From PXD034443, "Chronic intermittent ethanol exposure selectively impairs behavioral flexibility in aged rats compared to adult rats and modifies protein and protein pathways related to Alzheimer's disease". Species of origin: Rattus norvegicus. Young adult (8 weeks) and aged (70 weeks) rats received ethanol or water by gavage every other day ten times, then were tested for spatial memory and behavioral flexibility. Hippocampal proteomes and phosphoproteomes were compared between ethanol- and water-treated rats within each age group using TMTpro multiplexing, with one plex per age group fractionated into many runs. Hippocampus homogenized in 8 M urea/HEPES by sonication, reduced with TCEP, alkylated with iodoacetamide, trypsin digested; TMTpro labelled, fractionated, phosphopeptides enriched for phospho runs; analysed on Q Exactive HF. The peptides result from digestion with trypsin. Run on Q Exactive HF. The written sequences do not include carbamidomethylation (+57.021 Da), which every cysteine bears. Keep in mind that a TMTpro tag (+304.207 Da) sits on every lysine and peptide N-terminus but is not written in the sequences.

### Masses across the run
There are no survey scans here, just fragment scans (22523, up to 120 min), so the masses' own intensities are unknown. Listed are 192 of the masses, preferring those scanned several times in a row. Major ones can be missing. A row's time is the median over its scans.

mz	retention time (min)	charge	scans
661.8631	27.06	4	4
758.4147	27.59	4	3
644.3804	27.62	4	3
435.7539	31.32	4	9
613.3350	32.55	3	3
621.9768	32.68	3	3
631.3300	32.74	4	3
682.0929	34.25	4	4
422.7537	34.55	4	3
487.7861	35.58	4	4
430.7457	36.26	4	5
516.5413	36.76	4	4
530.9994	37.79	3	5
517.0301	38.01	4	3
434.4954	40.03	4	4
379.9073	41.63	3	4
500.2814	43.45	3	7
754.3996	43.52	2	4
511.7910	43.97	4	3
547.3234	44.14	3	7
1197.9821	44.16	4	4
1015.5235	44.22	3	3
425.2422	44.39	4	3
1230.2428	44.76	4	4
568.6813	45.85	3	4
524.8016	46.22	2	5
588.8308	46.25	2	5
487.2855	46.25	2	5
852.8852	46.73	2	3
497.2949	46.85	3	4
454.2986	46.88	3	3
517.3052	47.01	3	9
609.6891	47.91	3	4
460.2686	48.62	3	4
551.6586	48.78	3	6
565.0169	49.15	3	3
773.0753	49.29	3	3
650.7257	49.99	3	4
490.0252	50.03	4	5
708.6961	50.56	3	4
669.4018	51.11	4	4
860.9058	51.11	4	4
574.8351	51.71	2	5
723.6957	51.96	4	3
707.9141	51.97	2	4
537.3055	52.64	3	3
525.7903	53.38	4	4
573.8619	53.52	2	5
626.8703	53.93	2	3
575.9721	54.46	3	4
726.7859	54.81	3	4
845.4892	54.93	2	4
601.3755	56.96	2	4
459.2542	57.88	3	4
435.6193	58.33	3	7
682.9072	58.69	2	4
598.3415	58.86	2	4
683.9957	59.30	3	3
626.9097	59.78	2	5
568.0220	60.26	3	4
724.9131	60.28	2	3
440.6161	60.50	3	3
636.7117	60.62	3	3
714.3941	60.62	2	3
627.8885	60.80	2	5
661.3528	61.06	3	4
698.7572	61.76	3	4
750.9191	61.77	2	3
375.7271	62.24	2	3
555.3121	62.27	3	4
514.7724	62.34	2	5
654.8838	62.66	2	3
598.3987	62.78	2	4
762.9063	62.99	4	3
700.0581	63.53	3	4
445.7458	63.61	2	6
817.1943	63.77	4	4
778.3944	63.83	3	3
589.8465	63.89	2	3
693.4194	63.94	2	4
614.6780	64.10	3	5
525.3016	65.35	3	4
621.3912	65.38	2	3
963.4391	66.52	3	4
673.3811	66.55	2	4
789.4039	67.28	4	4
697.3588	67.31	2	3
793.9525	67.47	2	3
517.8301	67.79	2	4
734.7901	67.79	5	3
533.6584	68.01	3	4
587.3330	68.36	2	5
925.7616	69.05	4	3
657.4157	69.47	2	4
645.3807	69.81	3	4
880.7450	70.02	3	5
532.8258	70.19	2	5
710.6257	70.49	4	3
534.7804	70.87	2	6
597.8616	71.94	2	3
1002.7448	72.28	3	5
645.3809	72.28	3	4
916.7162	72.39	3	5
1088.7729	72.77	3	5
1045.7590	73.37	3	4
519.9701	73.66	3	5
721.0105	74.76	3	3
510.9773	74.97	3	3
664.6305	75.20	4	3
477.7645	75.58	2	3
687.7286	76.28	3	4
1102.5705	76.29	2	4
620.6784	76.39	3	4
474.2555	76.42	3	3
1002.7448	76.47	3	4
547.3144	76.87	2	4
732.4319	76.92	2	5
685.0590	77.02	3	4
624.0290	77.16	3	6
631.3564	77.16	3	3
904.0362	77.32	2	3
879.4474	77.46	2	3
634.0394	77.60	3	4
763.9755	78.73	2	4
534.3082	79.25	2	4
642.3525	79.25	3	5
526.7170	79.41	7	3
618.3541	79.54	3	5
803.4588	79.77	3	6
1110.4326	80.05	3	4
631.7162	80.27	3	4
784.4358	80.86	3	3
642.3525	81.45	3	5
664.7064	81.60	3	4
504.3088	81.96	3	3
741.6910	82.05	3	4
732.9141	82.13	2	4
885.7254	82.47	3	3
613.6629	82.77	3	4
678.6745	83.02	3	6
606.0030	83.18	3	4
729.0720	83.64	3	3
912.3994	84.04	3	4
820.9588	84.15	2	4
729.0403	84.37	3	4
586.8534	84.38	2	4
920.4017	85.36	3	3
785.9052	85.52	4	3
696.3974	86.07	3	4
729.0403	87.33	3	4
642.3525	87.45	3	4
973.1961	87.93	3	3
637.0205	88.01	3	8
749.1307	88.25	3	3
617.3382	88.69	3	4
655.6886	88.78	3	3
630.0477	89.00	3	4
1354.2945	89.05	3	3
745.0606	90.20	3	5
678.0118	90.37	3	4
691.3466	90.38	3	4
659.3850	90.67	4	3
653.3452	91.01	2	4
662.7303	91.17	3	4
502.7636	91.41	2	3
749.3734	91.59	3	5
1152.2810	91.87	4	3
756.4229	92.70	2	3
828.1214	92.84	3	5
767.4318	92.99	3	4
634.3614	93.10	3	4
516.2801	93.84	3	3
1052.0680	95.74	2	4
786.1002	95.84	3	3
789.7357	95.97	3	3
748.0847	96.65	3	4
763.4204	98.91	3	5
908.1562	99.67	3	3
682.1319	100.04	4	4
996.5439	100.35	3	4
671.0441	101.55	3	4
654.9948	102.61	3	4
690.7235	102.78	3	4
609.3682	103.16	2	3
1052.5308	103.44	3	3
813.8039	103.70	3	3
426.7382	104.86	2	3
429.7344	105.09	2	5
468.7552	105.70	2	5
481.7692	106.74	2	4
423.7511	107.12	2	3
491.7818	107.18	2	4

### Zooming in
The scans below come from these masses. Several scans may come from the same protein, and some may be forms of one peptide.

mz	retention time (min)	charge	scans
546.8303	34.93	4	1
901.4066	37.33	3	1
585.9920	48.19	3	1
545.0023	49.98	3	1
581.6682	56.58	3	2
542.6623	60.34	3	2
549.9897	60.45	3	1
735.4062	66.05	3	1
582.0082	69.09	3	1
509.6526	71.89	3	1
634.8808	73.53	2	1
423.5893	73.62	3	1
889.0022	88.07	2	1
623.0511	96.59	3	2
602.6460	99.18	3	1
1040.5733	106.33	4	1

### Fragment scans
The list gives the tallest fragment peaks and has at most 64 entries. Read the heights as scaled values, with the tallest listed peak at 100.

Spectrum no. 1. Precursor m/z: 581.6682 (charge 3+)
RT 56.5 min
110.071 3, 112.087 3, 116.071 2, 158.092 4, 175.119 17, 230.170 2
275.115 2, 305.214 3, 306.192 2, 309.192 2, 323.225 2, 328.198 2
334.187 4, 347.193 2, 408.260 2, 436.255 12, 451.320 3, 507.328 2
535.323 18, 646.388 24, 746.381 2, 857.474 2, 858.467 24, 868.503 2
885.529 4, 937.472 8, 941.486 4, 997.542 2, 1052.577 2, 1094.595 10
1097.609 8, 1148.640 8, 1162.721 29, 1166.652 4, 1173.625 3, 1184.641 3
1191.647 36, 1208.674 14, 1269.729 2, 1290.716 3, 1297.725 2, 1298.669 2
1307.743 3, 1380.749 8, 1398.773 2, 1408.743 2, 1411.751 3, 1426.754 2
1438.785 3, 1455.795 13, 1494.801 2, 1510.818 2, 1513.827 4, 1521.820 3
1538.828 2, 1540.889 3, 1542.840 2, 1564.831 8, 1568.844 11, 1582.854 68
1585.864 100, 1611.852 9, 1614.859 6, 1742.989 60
Ranked matches:
1. MVPPRPDSLTGLR (secure, 99%)
Protein: Plakophilin 4 (Pkp4, F1M2K6)
Ion assignments:
Imm-R-NH3	112.087
y1-NH3+	158.092
y1+	175.119
cleaved tag	305.214
y3-NH3+	328.198
a1+	408.260
b1+	436.255
a2+	507.328
b2+	535.323
y6+	646.388
y8+	858.467
b5-NH3+	868.503
b5+	885.529
y9-NH3+	997.542
y10-NH3+	1094.595
b7+	1097.609
b8+	1184.641
y11-NH3+	1191.647
y11+	1208.674
a9+	1269.729
y12-NH3+	1290.716
b9+	1297.725
y12+	1307.743
b10+	1398.773
b11+	1455.795
prec+	1742.989

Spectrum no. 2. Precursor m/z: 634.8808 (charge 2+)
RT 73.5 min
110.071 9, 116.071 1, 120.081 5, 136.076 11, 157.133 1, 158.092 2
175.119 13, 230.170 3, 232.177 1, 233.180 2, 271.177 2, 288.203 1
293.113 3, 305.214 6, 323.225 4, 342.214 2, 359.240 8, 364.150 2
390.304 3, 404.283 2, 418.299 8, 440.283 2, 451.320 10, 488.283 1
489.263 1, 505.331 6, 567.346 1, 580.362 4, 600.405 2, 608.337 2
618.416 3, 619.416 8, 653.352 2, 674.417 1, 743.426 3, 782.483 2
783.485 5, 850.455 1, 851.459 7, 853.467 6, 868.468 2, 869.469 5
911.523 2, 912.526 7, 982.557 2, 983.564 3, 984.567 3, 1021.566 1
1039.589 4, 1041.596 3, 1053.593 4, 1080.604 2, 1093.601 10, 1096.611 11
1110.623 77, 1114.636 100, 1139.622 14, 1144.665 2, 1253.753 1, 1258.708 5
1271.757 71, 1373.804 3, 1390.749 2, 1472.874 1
Ranked matches:
1. LSIYEALR (probable, 90%)
Protein: Plectin (Plec, P30427)
Ion assignments:
Imm-Y	136.076
y1-NH3+	158.092
y1+	175.119
y2-NH3+	271.177
y2+	288.203
cleaved tag	305.214
y3-NH3+	342.214
y3+	359.240
a1+	390.304
b1+	418.299
y4+	488.283
b2+	505.331
b3-H2O+	600.405
b3+	618.416
y7+	851.459

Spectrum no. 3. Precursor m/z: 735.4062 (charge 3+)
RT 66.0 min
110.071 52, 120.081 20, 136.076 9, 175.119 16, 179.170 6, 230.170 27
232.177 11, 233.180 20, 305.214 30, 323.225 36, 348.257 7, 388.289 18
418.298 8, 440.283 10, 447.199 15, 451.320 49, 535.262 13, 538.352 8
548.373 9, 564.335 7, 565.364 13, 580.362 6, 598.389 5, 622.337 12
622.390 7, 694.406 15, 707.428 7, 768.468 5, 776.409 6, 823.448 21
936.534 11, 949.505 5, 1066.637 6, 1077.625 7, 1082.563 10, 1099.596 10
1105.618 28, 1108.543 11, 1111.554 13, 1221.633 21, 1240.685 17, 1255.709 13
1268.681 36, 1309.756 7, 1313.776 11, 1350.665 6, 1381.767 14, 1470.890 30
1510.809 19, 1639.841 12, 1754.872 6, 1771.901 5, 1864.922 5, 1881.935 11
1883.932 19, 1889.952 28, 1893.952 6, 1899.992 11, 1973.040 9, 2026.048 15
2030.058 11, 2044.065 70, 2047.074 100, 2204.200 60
Ranked matches:
1. FLEEEAEKM[Oxidation]K, carrying a sodium ion in place of a proton (+21.982 Da) at an undetermined site (probable, 90%)
Protein: Plectin (Plec, P30427)
Ion assignments:
Imm-F	120.081
cleaved tag	305.214
y1+	451.320
b2+	565.364
y4++	580.362
b3+	694.406
b4+	823.448
y6+	1381.767
y7+	1510.809
y8+	1639.841
prec+	2204.200

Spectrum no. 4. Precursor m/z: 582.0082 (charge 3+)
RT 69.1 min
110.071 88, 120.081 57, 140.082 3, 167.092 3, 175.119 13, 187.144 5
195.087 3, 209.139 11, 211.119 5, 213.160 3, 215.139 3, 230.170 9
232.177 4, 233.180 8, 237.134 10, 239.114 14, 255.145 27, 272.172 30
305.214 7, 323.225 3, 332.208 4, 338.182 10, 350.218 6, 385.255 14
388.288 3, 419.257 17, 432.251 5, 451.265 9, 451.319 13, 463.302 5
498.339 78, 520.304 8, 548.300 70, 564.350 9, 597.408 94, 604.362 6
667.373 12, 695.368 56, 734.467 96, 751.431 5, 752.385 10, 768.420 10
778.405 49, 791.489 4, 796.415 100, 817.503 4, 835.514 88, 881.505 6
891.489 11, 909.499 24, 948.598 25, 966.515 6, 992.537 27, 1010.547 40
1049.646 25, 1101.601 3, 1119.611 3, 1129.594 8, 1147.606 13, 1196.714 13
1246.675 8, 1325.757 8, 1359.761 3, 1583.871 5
Ranked matches:
1. NEFTITHVLIPR (secure, 99%)
Protein: STAM-binding protein (Stambp, Q8R424)
Ion assignments:
Imm-H	110.071
Imm-F	120.081
y1+	175.119
int TI-CO	187.144
int HV-CO	209.139
int TH-CO	211.119
int VL	213.160
int TI	215.139
int HV	237.134
int TH	239.114
y2-NH3+	255.145
y2+	272.172
cleaved tag	305.214
int THV	338.182
int HVL	350.218
y3+	385.255
b1+	419.257
int ITHV	451.265
int HVLI	463.302
y4+	498.339
a2+	520.304
b2+	548.300
y5+	597.408
a3+	667.373
b3+	695.368
y6+	734.467
a4+	768.420
b4-H2O+	778.405
b4+	796.415
y7-H2O+	817.503
y7+	835.514
a5+	881.505
b5-H2O+	891.489
b5+	909.499
y8+	948.598
b6-H2O+	992.537
b6+	1010.547
y9+	1049.646
a7+	1119.611
b7-H2O+	1129.594
b7+	1147.606
y10+	1196.714
b8+	1246.675
y11+	1325.757
b9+	1359.761

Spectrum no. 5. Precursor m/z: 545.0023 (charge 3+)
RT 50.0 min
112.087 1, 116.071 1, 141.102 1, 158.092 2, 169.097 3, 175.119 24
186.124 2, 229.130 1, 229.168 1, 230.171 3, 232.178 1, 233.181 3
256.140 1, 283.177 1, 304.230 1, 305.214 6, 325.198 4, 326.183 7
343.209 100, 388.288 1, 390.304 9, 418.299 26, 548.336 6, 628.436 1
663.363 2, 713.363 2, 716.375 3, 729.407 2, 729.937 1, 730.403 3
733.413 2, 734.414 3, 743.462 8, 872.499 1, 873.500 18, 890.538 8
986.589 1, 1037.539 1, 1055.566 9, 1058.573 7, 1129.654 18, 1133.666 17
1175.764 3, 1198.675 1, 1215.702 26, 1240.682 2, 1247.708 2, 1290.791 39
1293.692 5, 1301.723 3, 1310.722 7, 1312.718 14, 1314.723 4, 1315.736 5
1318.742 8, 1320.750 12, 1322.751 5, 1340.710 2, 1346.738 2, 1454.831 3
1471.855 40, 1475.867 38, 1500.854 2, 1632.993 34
Ranked matches:
1. LPLDKDPAR (secure, 99%)
Protein: Plectin (Plec, P30427)
Ion assignments:
Imm-R-NH3	112.087
int PA-CO	141.102
y1-NH3+	158.092
int PA	169.097
y1+	175.119
y2-NH3+	229.130
cleaved tag	305.214
y3-H2O+	325.198
y3-NH3+	326.183
y3+	343.209
a1+	390.304
b1+	418.299
int DK	548.336
b3+	628.436
int DKD	663.363
b8++	729.937
b4+	743.462
int PLDKD	873.500
y5+	890.538
b5+	1175.764
y8-NH3+	1198.675
y8+	1215.702
b6+	1290.791
prec+	1632.993

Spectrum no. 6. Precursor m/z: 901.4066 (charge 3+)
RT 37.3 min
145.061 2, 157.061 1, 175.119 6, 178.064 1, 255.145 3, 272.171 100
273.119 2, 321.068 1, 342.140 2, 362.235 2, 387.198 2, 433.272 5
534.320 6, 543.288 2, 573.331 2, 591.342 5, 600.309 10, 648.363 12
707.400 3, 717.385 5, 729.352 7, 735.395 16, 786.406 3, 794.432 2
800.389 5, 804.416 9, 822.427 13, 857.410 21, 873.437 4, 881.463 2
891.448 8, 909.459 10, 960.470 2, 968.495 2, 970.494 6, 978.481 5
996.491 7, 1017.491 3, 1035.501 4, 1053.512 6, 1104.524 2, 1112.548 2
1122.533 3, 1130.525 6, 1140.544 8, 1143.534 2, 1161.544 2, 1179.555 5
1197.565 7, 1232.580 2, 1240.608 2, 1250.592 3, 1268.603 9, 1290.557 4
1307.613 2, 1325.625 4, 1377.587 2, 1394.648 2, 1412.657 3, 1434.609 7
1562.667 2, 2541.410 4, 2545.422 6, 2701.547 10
Ranked matches:
1. GATGGSSSSGSGAGSCCLGAEGGVDPR (secure, 99%)
Protein: Diacylglycerol kinase iota (Dgki, F1MAB7)
Ion assignments:
int GS	145.061
y1+	175.119
y2-NH3+	255.145
y2+	272.171
int GSGA	273.119
int CC	321.068
b1+	362.235
y3+	387.198
b2+	433.272
b3+	534.320
y5+	543.288
b4-H2O+	573.331
b4+	591.342
y6+	600.309
b5+	648.363
a6+	707.400
b6-H2O+	717.385
y7+	729.352
b6+	735.395
a7+	794.432
y8+	800.389
b7-H2O+	804.416
b7+	822.427
y9+	857.410
a8+	881.463
b8-H2O+	891.448
b8+	909.459
a9+	968.495
y10+	970.494
b9-H2O+	978.481
b9+	996.491
b10-H2O+	1035.501
b10+	1053.512
a11+	1112.548
b11-H2O+	1122.533
y11+	1130.525
b11+	1140.544
b12-H2O+	1179.555
b12+	1197.565
a13+	1240.608
b13-H2O+	1250.592
b13+	1268.603
y12+	1290.557
b14-H2O+	1307.613
b14+	1325.625
y13+	1377.587
b15-H2O+	1394.648
b15+	1412.657
y14+	1434.609
y16+	1562.667

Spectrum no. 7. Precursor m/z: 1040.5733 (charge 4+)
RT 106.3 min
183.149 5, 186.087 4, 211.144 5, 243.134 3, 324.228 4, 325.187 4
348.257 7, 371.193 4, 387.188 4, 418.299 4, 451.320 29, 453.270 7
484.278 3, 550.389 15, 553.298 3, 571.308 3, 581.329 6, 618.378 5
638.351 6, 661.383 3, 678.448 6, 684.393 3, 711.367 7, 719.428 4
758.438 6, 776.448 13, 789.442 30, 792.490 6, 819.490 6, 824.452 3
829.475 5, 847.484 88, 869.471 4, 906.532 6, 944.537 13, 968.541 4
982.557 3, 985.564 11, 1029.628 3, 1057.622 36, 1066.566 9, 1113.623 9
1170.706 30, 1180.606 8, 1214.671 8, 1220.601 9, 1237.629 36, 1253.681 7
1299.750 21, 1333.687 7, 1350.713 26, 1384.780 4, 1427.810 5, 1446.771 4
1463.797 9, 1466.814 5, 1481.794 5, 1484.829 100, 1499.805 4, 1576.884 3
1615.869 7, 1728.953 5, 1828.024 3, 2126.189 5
Ranked matches:
1. LAETGAPLLEQGMIVGQLSLADALIIGNCNNQVK (secure, 99%)
Protein: Protein SCAI (Scai, A0A8I6GB80)
Ion assignments:
int PL-CO	183.149
int QG	186.087
int PL	211.144
int LE	243.134
int PLL	324.228
int LEQ	371.193
int SLAD	387.188
b1+	418.299
y1+	451.320
int PLLE	453.270
int LLEQ	484.278
y2+	550.389
int PLLEQ	581.329
b3+	618.378
int PLLEQG	638.351
y3+	678.448
b4+	719.428
b5-H2O+	758.438
b5+	776.448
y4+	792.490
a6+	819.490
b6-H2O+	829.475
b6+	847.484
y5+	906.532
b7+	944.537
a8+	1029.628
b8+	1057.622
y6+	1066.566
b9+	1170.706
y7+	1180.606
y8-NH3+	1220.601
y8+	1237.629
b10+	1299.750
y9-NH3+	1333.687
y9+	1350.713
b11+	1427.810
y10-NH3+	1446.771
y10+	1463.797
b12-H2O+	1466.814
b12+	1484.829
y11+	1576.884
b13+	1615.869
b14+	1728.953
b15+	1828.024
b18+	2126.189

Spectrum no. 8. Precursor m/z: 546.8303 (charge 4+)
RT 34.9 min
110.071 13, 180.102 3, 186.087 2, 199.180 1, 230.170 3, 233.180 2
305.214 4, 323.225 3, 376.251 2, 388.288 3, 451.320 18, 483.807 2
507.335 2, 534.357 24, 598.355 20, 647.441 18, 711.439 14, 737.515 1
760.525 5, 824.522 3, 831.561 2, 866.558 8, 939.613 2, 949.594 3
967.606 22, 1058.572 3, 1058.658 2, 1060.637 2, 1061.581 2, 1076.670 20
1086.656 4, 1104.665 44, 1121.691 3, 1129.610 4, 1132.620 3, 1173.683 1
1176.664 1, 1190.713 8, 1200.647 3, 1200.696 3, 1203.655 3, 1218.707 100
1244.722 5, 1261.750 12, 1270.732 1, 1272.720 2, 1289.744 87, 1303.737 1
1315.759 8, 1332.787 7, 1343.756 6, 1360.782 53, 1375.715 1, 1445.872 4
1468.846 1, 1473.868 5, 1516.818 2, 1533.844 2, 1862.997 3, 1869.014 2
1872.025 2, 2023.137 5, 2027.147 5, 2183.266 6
Ranked matches:
1. KETHNAAIIM[Oxidation]K (secure, 99%)
Protein: Glia maturation factor beta (Gmfb, Q63228)
Ion assignments:
Imm-H	110.071
int NA	186.087
cleaved tag	305.214
y1+	451.320
y6++	483.807
y2-CH4SO+	534.357
y2+	598.355
y3-CH4SO+	647.441
y3+	711.439
b1+	737.515
y4-CH4SO+	760.525
y4+	824.522
y5-CH4SO+	831.561
b2+	866.558
a3+	939.613
b3-H2O+	949.594
b3+	967.606
a4+	1076.670
b4-H2O+	1086.656
b4+	1104.665
a5+	1190.713
b5-H2O+	1200.696
b5+	1218.707
a6+	1261.750
b6-NH3+	1272.720
b6+	1289.744
a7+	1332.787
b7-NH3+	1343.756
b7+	1360.782
a8+	1445.872
b8+	1473.868

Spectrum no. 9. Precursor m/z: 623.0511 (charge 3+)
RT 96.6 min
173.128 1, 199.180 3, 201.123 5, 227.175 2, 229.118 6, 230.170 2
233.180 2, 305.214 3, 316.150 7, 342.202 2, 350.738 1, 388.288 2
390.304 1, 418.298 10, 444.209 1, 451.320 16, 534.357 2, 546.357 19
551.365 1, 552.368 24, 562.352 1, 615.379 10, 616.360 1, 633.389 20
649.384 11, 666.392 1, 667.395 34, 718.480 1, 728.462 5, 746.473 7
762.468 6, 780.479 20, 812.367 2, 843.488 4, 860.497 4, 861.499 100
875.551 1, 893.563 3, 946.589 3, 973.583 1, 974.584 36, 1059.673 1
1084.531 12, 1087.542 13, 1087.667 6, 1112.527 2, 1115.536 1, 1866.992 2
Ranked matches:
1. LQSLDLLLDTK (secure, 99%)
Protein: Formin-like 2 (Fmnl2, A0ABK0LBX3)
Ion assignments:
int SL-CO	173.128
int LL-CO	199.180
int SL	201.123
int LL	227.175
int LD	229.118
cleaved tag	305.214
int SLD	316.150
int LDL	342.202
a1+	390.304
b1+	418.298
int QSLD	444.209
y1+	451.320
y2-H2O+	534.357
b2+	546.357
y2+	552.368
b3-H2O+	615.379
b3-NH3+	616.360
b3+	633.389
y3-H2O+	649.384
y3+	667.395
a4+	718.480
b4-H2O+	728.462
b4+	746.473
y4-H2O+	762.468
y4+	780.479
b5-H2O+	843.488
b5+	861.499
y5-H2O+	875.551
y5+	893.563
a6+	946.589
b6+	974.584
a7+	1059.673
b7+	1087.667

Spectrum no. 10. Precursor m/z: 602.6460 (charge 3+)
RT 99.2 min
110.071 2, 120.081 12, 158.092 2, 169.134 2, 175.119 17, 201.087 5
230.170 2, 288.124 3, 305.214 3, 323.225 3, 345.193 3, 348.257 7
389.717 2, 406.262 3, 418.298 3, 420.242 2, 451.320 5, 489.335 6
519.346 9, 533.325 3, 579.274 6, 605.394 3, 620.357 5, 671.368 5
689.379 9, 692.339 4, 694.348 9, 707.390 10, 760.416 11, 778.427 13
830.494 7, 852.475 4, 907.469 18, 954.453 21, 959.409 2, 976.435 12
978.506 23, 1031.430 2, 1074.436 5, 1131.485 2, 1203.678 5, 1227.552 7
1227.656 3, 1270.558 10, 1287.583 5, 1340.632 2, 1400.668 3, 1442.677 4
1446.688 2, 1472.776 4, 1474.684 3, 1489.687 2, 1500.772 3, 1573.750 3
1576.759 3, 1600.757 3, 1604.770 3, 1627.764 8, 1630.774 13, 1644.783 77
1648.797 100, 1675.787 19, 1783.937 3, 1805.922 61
Ranked matches:
1. TLPVDFVECLMR + a sodium ion in place of a proton (+21.982 Da) (site open) (probable, 90%)
Protein: Formin-like 2 (Fmnl2, A0ABK0LBX3)
Ion assignments:
Imm-F	120.081
y1-NH3+	158.092
y1+	175.119
cleaved tag	305.214
b1+	406.262
b2+	519.346
y4+	579.274
b5+	852.475
y7+	954.453
y8-NH3+	1074.436
b8+	1227.656
y10-NH3+	1270.558
y10+	1287.583
y11+	1400.668
a10+	1472.776
b10+	1500.772
prec+	1805.922

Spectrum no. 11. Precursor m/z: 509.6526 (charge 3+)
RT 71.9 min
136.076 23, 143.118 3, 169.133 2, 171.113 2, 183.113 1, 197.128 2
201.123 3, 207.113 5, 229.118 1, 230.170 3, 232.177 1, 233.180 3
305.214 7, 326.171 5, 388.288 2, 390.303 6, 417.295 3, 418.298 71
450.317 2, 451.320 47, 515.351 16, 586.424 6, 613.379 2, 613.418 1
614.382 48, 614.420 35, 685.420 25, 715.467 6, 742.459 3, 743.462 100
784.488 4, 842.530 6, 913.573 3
Ranked matches:
1. LPVEVAYK (secure, 99%)
Protein: Plectin (Plec, P30427)
Ion assignments:
Imm-Y	136.076
int VA-CO	143.118
int PV-CO	169.133
int VA	171.113
int PV	197.128
int VE-CO	201.123
int VE	229.118
cleaved tag	305.214
int PVE	326.171
a1+	390.303
b1+	418.298
y1+	451.320
b2+	515.351
a3+	586.424
y2+	614.382
b3+	614.420
y3+	685.420
a4+	715.467
b4+	743.462
y4+	784.488
b5+	842.530
b6+	913.573

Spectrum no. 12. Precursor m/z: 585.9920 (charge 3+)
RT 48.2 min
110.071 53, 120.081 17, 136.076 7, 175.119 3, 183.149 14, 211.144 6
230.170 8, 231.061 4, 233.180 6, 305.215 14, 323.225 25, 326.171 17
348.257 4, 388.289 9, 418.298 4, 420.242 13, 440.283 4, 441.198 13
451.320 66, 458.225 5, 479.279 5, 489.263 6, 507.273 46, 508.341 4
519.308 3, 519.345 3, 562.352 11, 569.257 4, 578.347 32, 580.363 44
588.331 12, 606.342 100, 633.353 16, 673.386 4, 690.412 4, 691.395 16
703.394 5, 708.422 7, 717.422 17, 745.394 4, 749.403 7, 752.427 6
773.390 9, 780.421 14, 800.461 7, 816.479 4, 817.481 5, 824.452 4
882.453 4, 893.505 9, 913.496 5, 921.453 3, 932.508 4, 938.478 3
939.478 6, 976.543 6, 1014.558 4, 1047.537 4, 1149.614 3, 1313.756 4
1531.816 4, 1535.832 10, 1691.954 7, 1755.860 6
Ranked matches:
1. DSVPLDDQEK as its M+2 isotope (secure, 99%)
Protein: GPI-anchor transamidase component PIGS (Pigs, Q5XI31)
Ion assignments:
int PL-CO	183.149
int PL	211.144
int DD	231.061
cleaved tag	305.215
int PLD	326.171
b1+	420.242
int PLDD	441.198
y1+	451.320
a2+	479.279
b2-H2O+	489.263
b2+	507.273
y2-H2O+	562.352
int PLDDQ	569.257
a3+	578.347
y2+	580.363
b3-H2O+	588.331
b3+	606.342
y3-H2O+	690.412
y3-NH3+	691.395
b4+	703.394
y3+	708.422
b5+	816.479
b5+ isotope	817.481
b6-H2O+	913.496
y5-NH3+	921.453
y5+	938.478
y5+ isotope	939.478

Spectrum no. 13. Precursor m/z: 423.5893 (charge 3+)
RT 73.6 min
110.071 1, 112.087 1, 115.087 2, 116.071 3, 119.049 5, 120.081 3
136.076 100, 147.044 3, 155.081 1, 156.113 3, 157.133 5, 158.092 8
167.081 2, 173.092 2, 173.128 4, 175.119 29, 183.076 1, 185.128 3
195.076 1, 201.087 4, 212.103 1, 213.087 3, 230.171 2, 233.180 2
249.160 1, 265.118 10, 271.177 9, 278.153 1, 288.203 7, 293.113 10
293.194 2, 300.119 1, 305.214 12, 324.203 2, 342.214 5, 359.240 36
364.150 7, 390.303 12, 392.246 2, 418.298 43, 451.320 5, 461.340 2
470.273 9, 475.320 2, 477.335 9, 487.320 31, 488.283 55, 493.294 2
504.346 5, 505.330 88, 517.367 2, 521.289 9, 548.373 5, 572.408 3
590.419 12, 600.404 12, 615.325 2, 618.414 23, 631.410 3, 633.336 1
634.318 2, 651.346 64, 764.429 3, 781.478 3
The same neutral mass as scan 2, in a different charge state and at about the same time. Recurring here: scan 2's b1+, b2+, b3+, y1+, y2+, y3+ and y4+.
Ranked matches:
1. LSIYEALR (secure, 99%)
Protein: Plectin (Plec, P30427)
Ion assignments:
Imm-R-NH3	112.087
Imm-Y	136.076
int AL-CO	157.133
y1-NH3+	158.092
int EA-CO	173.092
y1+	175.119
int EA-H2O	183.076
int AL	185.128
int EA	201.087
int YE-CO	265.118
y2-NH3+	271.177
y2+	288.203
int YE	293.113
cleaved tag	305.214
y3-NH3+	342.214
y3+	359.240
int YEA	364.150
a1+	390.303
b1+	418.298
y4-H2O+	470.273
a2+	477.335
b2-H2O+	487.320
y4+	488.283
b2+	505.330
a3+	590.419
b3-H2O+	600.404
b3+	618.414
y5-H2O+	633.336
y5-NH3+	634.318
y5+	651.346
y6+	764.429
b4+	781.478

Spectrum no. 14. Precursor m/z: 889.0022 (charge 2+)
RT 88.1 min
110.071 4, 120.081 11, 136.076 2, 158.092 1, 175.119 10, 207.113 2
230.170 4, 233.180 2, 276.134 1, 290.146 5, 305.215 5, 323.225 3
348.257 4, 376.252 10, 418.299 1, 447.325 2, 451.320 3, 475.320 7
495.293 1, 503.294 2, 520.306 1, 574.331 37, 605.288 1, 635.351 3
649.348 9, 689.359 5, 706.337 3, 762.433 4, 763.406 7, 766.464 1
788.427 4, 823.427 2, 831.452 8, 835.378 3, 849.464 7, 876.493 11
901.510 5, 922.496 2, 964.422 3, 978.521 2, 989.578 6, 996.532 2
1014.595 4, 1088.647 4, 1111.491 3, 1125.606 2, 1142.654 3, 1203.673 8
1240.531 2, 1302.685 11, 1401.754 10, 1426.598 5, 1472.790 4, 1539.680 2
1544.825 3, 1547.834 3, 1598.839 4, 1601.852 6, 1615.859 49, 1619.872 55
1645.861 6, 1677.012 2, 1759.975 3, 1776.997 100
Ranked matches:
1. AVCQLLVDAGASLR (secure, 99%)
Protein: Diacylglycerol kinase iota (Dgki, F1MAB7)
Ion assignments:
y1-NH3+	158.092
y1+	175.119
cleaved tag	305.215
a1+	348.257
b1+	376.252
a2+	447.325
b2+	475.320
y5+	503.294
y6+	574.331
b3+	635.351
y7+	689.359
b4+	763.406
y8+	788.427
b5+	876.493
y9+	901.510
b6+	989.578
y10+	1014.595
b7+	1088.647
y11+	1142.654
b8+	1203.673
y12+	1302.685
y13+	1401.754
prec+	1776.997
Apparently also in the isolation window: NTEISFQLGEEFEETSIDDR, charge 3, m/z 888.43; its peaks: y2+ 290.146, b2+ 520.306, y5+ 605.288, b3+ 649.348, y6+ 706.337, b4+ 762.433, y7+ 835.378, b5+ 849.464, y8+ 964.422, b6+ 996.532, y9+ 1111.491, y10+ 1240.531, y12+ 1426.598, y13+ 1539.680

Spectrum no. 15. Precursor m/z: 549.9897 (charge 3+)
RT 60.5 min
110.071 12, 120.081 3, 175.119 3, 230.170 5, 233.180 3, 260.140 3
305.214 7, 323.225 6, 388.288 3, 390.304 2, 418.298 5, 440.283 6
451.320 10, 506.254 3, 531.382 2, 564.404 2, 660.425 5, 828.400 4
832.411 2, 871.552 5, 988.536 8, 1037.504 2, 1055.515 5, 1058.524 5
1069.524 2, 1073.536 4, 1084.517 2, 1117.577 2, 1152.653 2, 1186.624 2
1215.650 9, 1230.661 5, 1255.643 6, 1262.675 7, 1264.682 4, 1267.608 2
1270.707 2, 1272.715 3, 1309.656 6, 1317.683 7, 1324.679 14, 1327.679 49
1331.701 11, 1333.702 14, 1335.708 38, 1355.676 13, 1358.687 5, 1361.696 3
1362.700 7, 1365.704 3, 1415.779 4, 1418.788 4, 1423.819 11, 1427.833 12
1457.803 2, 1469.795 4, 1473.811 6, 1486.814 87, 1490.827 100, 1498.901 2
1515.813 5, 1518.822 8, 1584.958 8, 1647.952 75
Ranked matches: not identified

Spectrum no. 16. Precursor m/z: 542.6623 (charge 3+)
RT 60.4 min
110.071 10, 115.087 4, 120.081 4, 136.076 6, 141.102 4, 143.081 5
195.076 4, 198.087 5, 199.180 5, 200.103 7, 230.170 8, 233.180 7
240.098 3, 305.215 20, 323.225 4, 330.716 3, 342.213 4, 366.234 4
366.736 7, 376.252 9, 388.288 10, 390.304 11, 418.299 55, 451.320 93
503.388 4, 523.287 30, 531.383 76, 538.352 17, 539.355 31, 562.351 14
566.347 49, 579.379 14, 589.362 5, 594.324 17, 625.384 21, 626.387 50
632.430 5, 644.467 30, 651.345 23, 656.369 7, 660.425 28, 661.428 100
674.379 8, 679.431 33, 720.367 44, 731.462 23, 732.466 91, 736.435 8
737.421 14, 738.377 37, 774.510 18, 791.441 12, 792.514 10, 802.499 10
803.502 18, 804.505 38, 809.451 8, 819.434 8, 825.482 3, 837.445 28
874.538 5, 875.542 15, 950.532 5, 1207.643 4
Ranked matches:
1. LLEAAAQSSK (secure, 99%)
Protein: Plectin (Plec, P30427)
Ion assignments:
cleaved tag	305.215
a1+	390.304
b1+	418.299
y1+	451.320
a2+	503.388
b2+	531.383
y2+	538.352
y3+	625.384
a3+	632.430
b3+	660.425
b4+	731.462
a5+	774.510
b5+	802.499

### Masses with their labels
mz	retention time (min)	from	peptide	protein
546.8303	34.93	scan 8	KETHNAAIIM[Oxidation]K	Gmfb
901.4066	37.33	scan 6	GATGGSSSSGSGAGSCCLGAEGGVDPR	Dgki
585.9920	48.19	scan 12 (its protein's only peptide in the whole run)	DSVPLDDQEK as its M+2 isotope	Pigs (rests on one peptide)
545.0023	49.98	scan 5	LPLDKDPAR	Plec
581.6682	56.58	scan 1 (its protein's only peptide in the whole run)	MVPPRPDSLTGLR	Pkp4 (rests on one peptide)
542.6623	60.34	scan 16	LLEAAAQSSK	Plec
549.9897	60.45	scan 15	not assigned	-
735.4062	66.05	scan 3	FLEEEAEKM[Oxidation]K and a sodium ion in place of a proton (+21.982 Da), position not fixed by the fragments	Plec
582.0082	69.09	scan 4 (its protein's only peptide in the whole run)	NEFTITHVLIPR	Stambp (rests on one peptide)
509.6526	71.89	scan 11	LPVEVAYK	Plec
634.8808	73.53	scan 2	LSIYEALR	Plec
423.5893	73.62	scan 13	LSIYEALR	Plec
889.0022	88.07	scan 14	AVCQLLVDAGASLR	Dgki
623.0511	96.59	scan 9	LQSLDLLLDTK	Fmnl2
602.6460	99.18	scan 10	TLPVDFVECLMR with a sodium ion in place of a proton (+21.982 Da); the site is not settled	Fmnl2
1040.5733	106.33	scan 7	LAETGAPLLEQGMIVGQLSLADALIIGNCNNQVK	Scai

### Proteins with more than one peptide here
- Scans 2, 3, 5, 11, 13 and 16: 5 peptides of Plectin (Plec, P30427). These scans cover residues 1149-1157, 2405-2414, 3178-3185, 4201-4208 and 4603-4612 of its 4687 residues.
- Scans 6 and 14: 2 peptides of Diacylglycerol kinase iota (Dgki, F1MAB7). These scans cover residues 62-88 and 994-1007 of its 1050 residues.
- Scans 9 and 10: 2 peptides of Formin-like 2 (Fmnl2, A0ABK0LBX3). These scans cover residues 733-744 and 851-861 of its 1098 residues.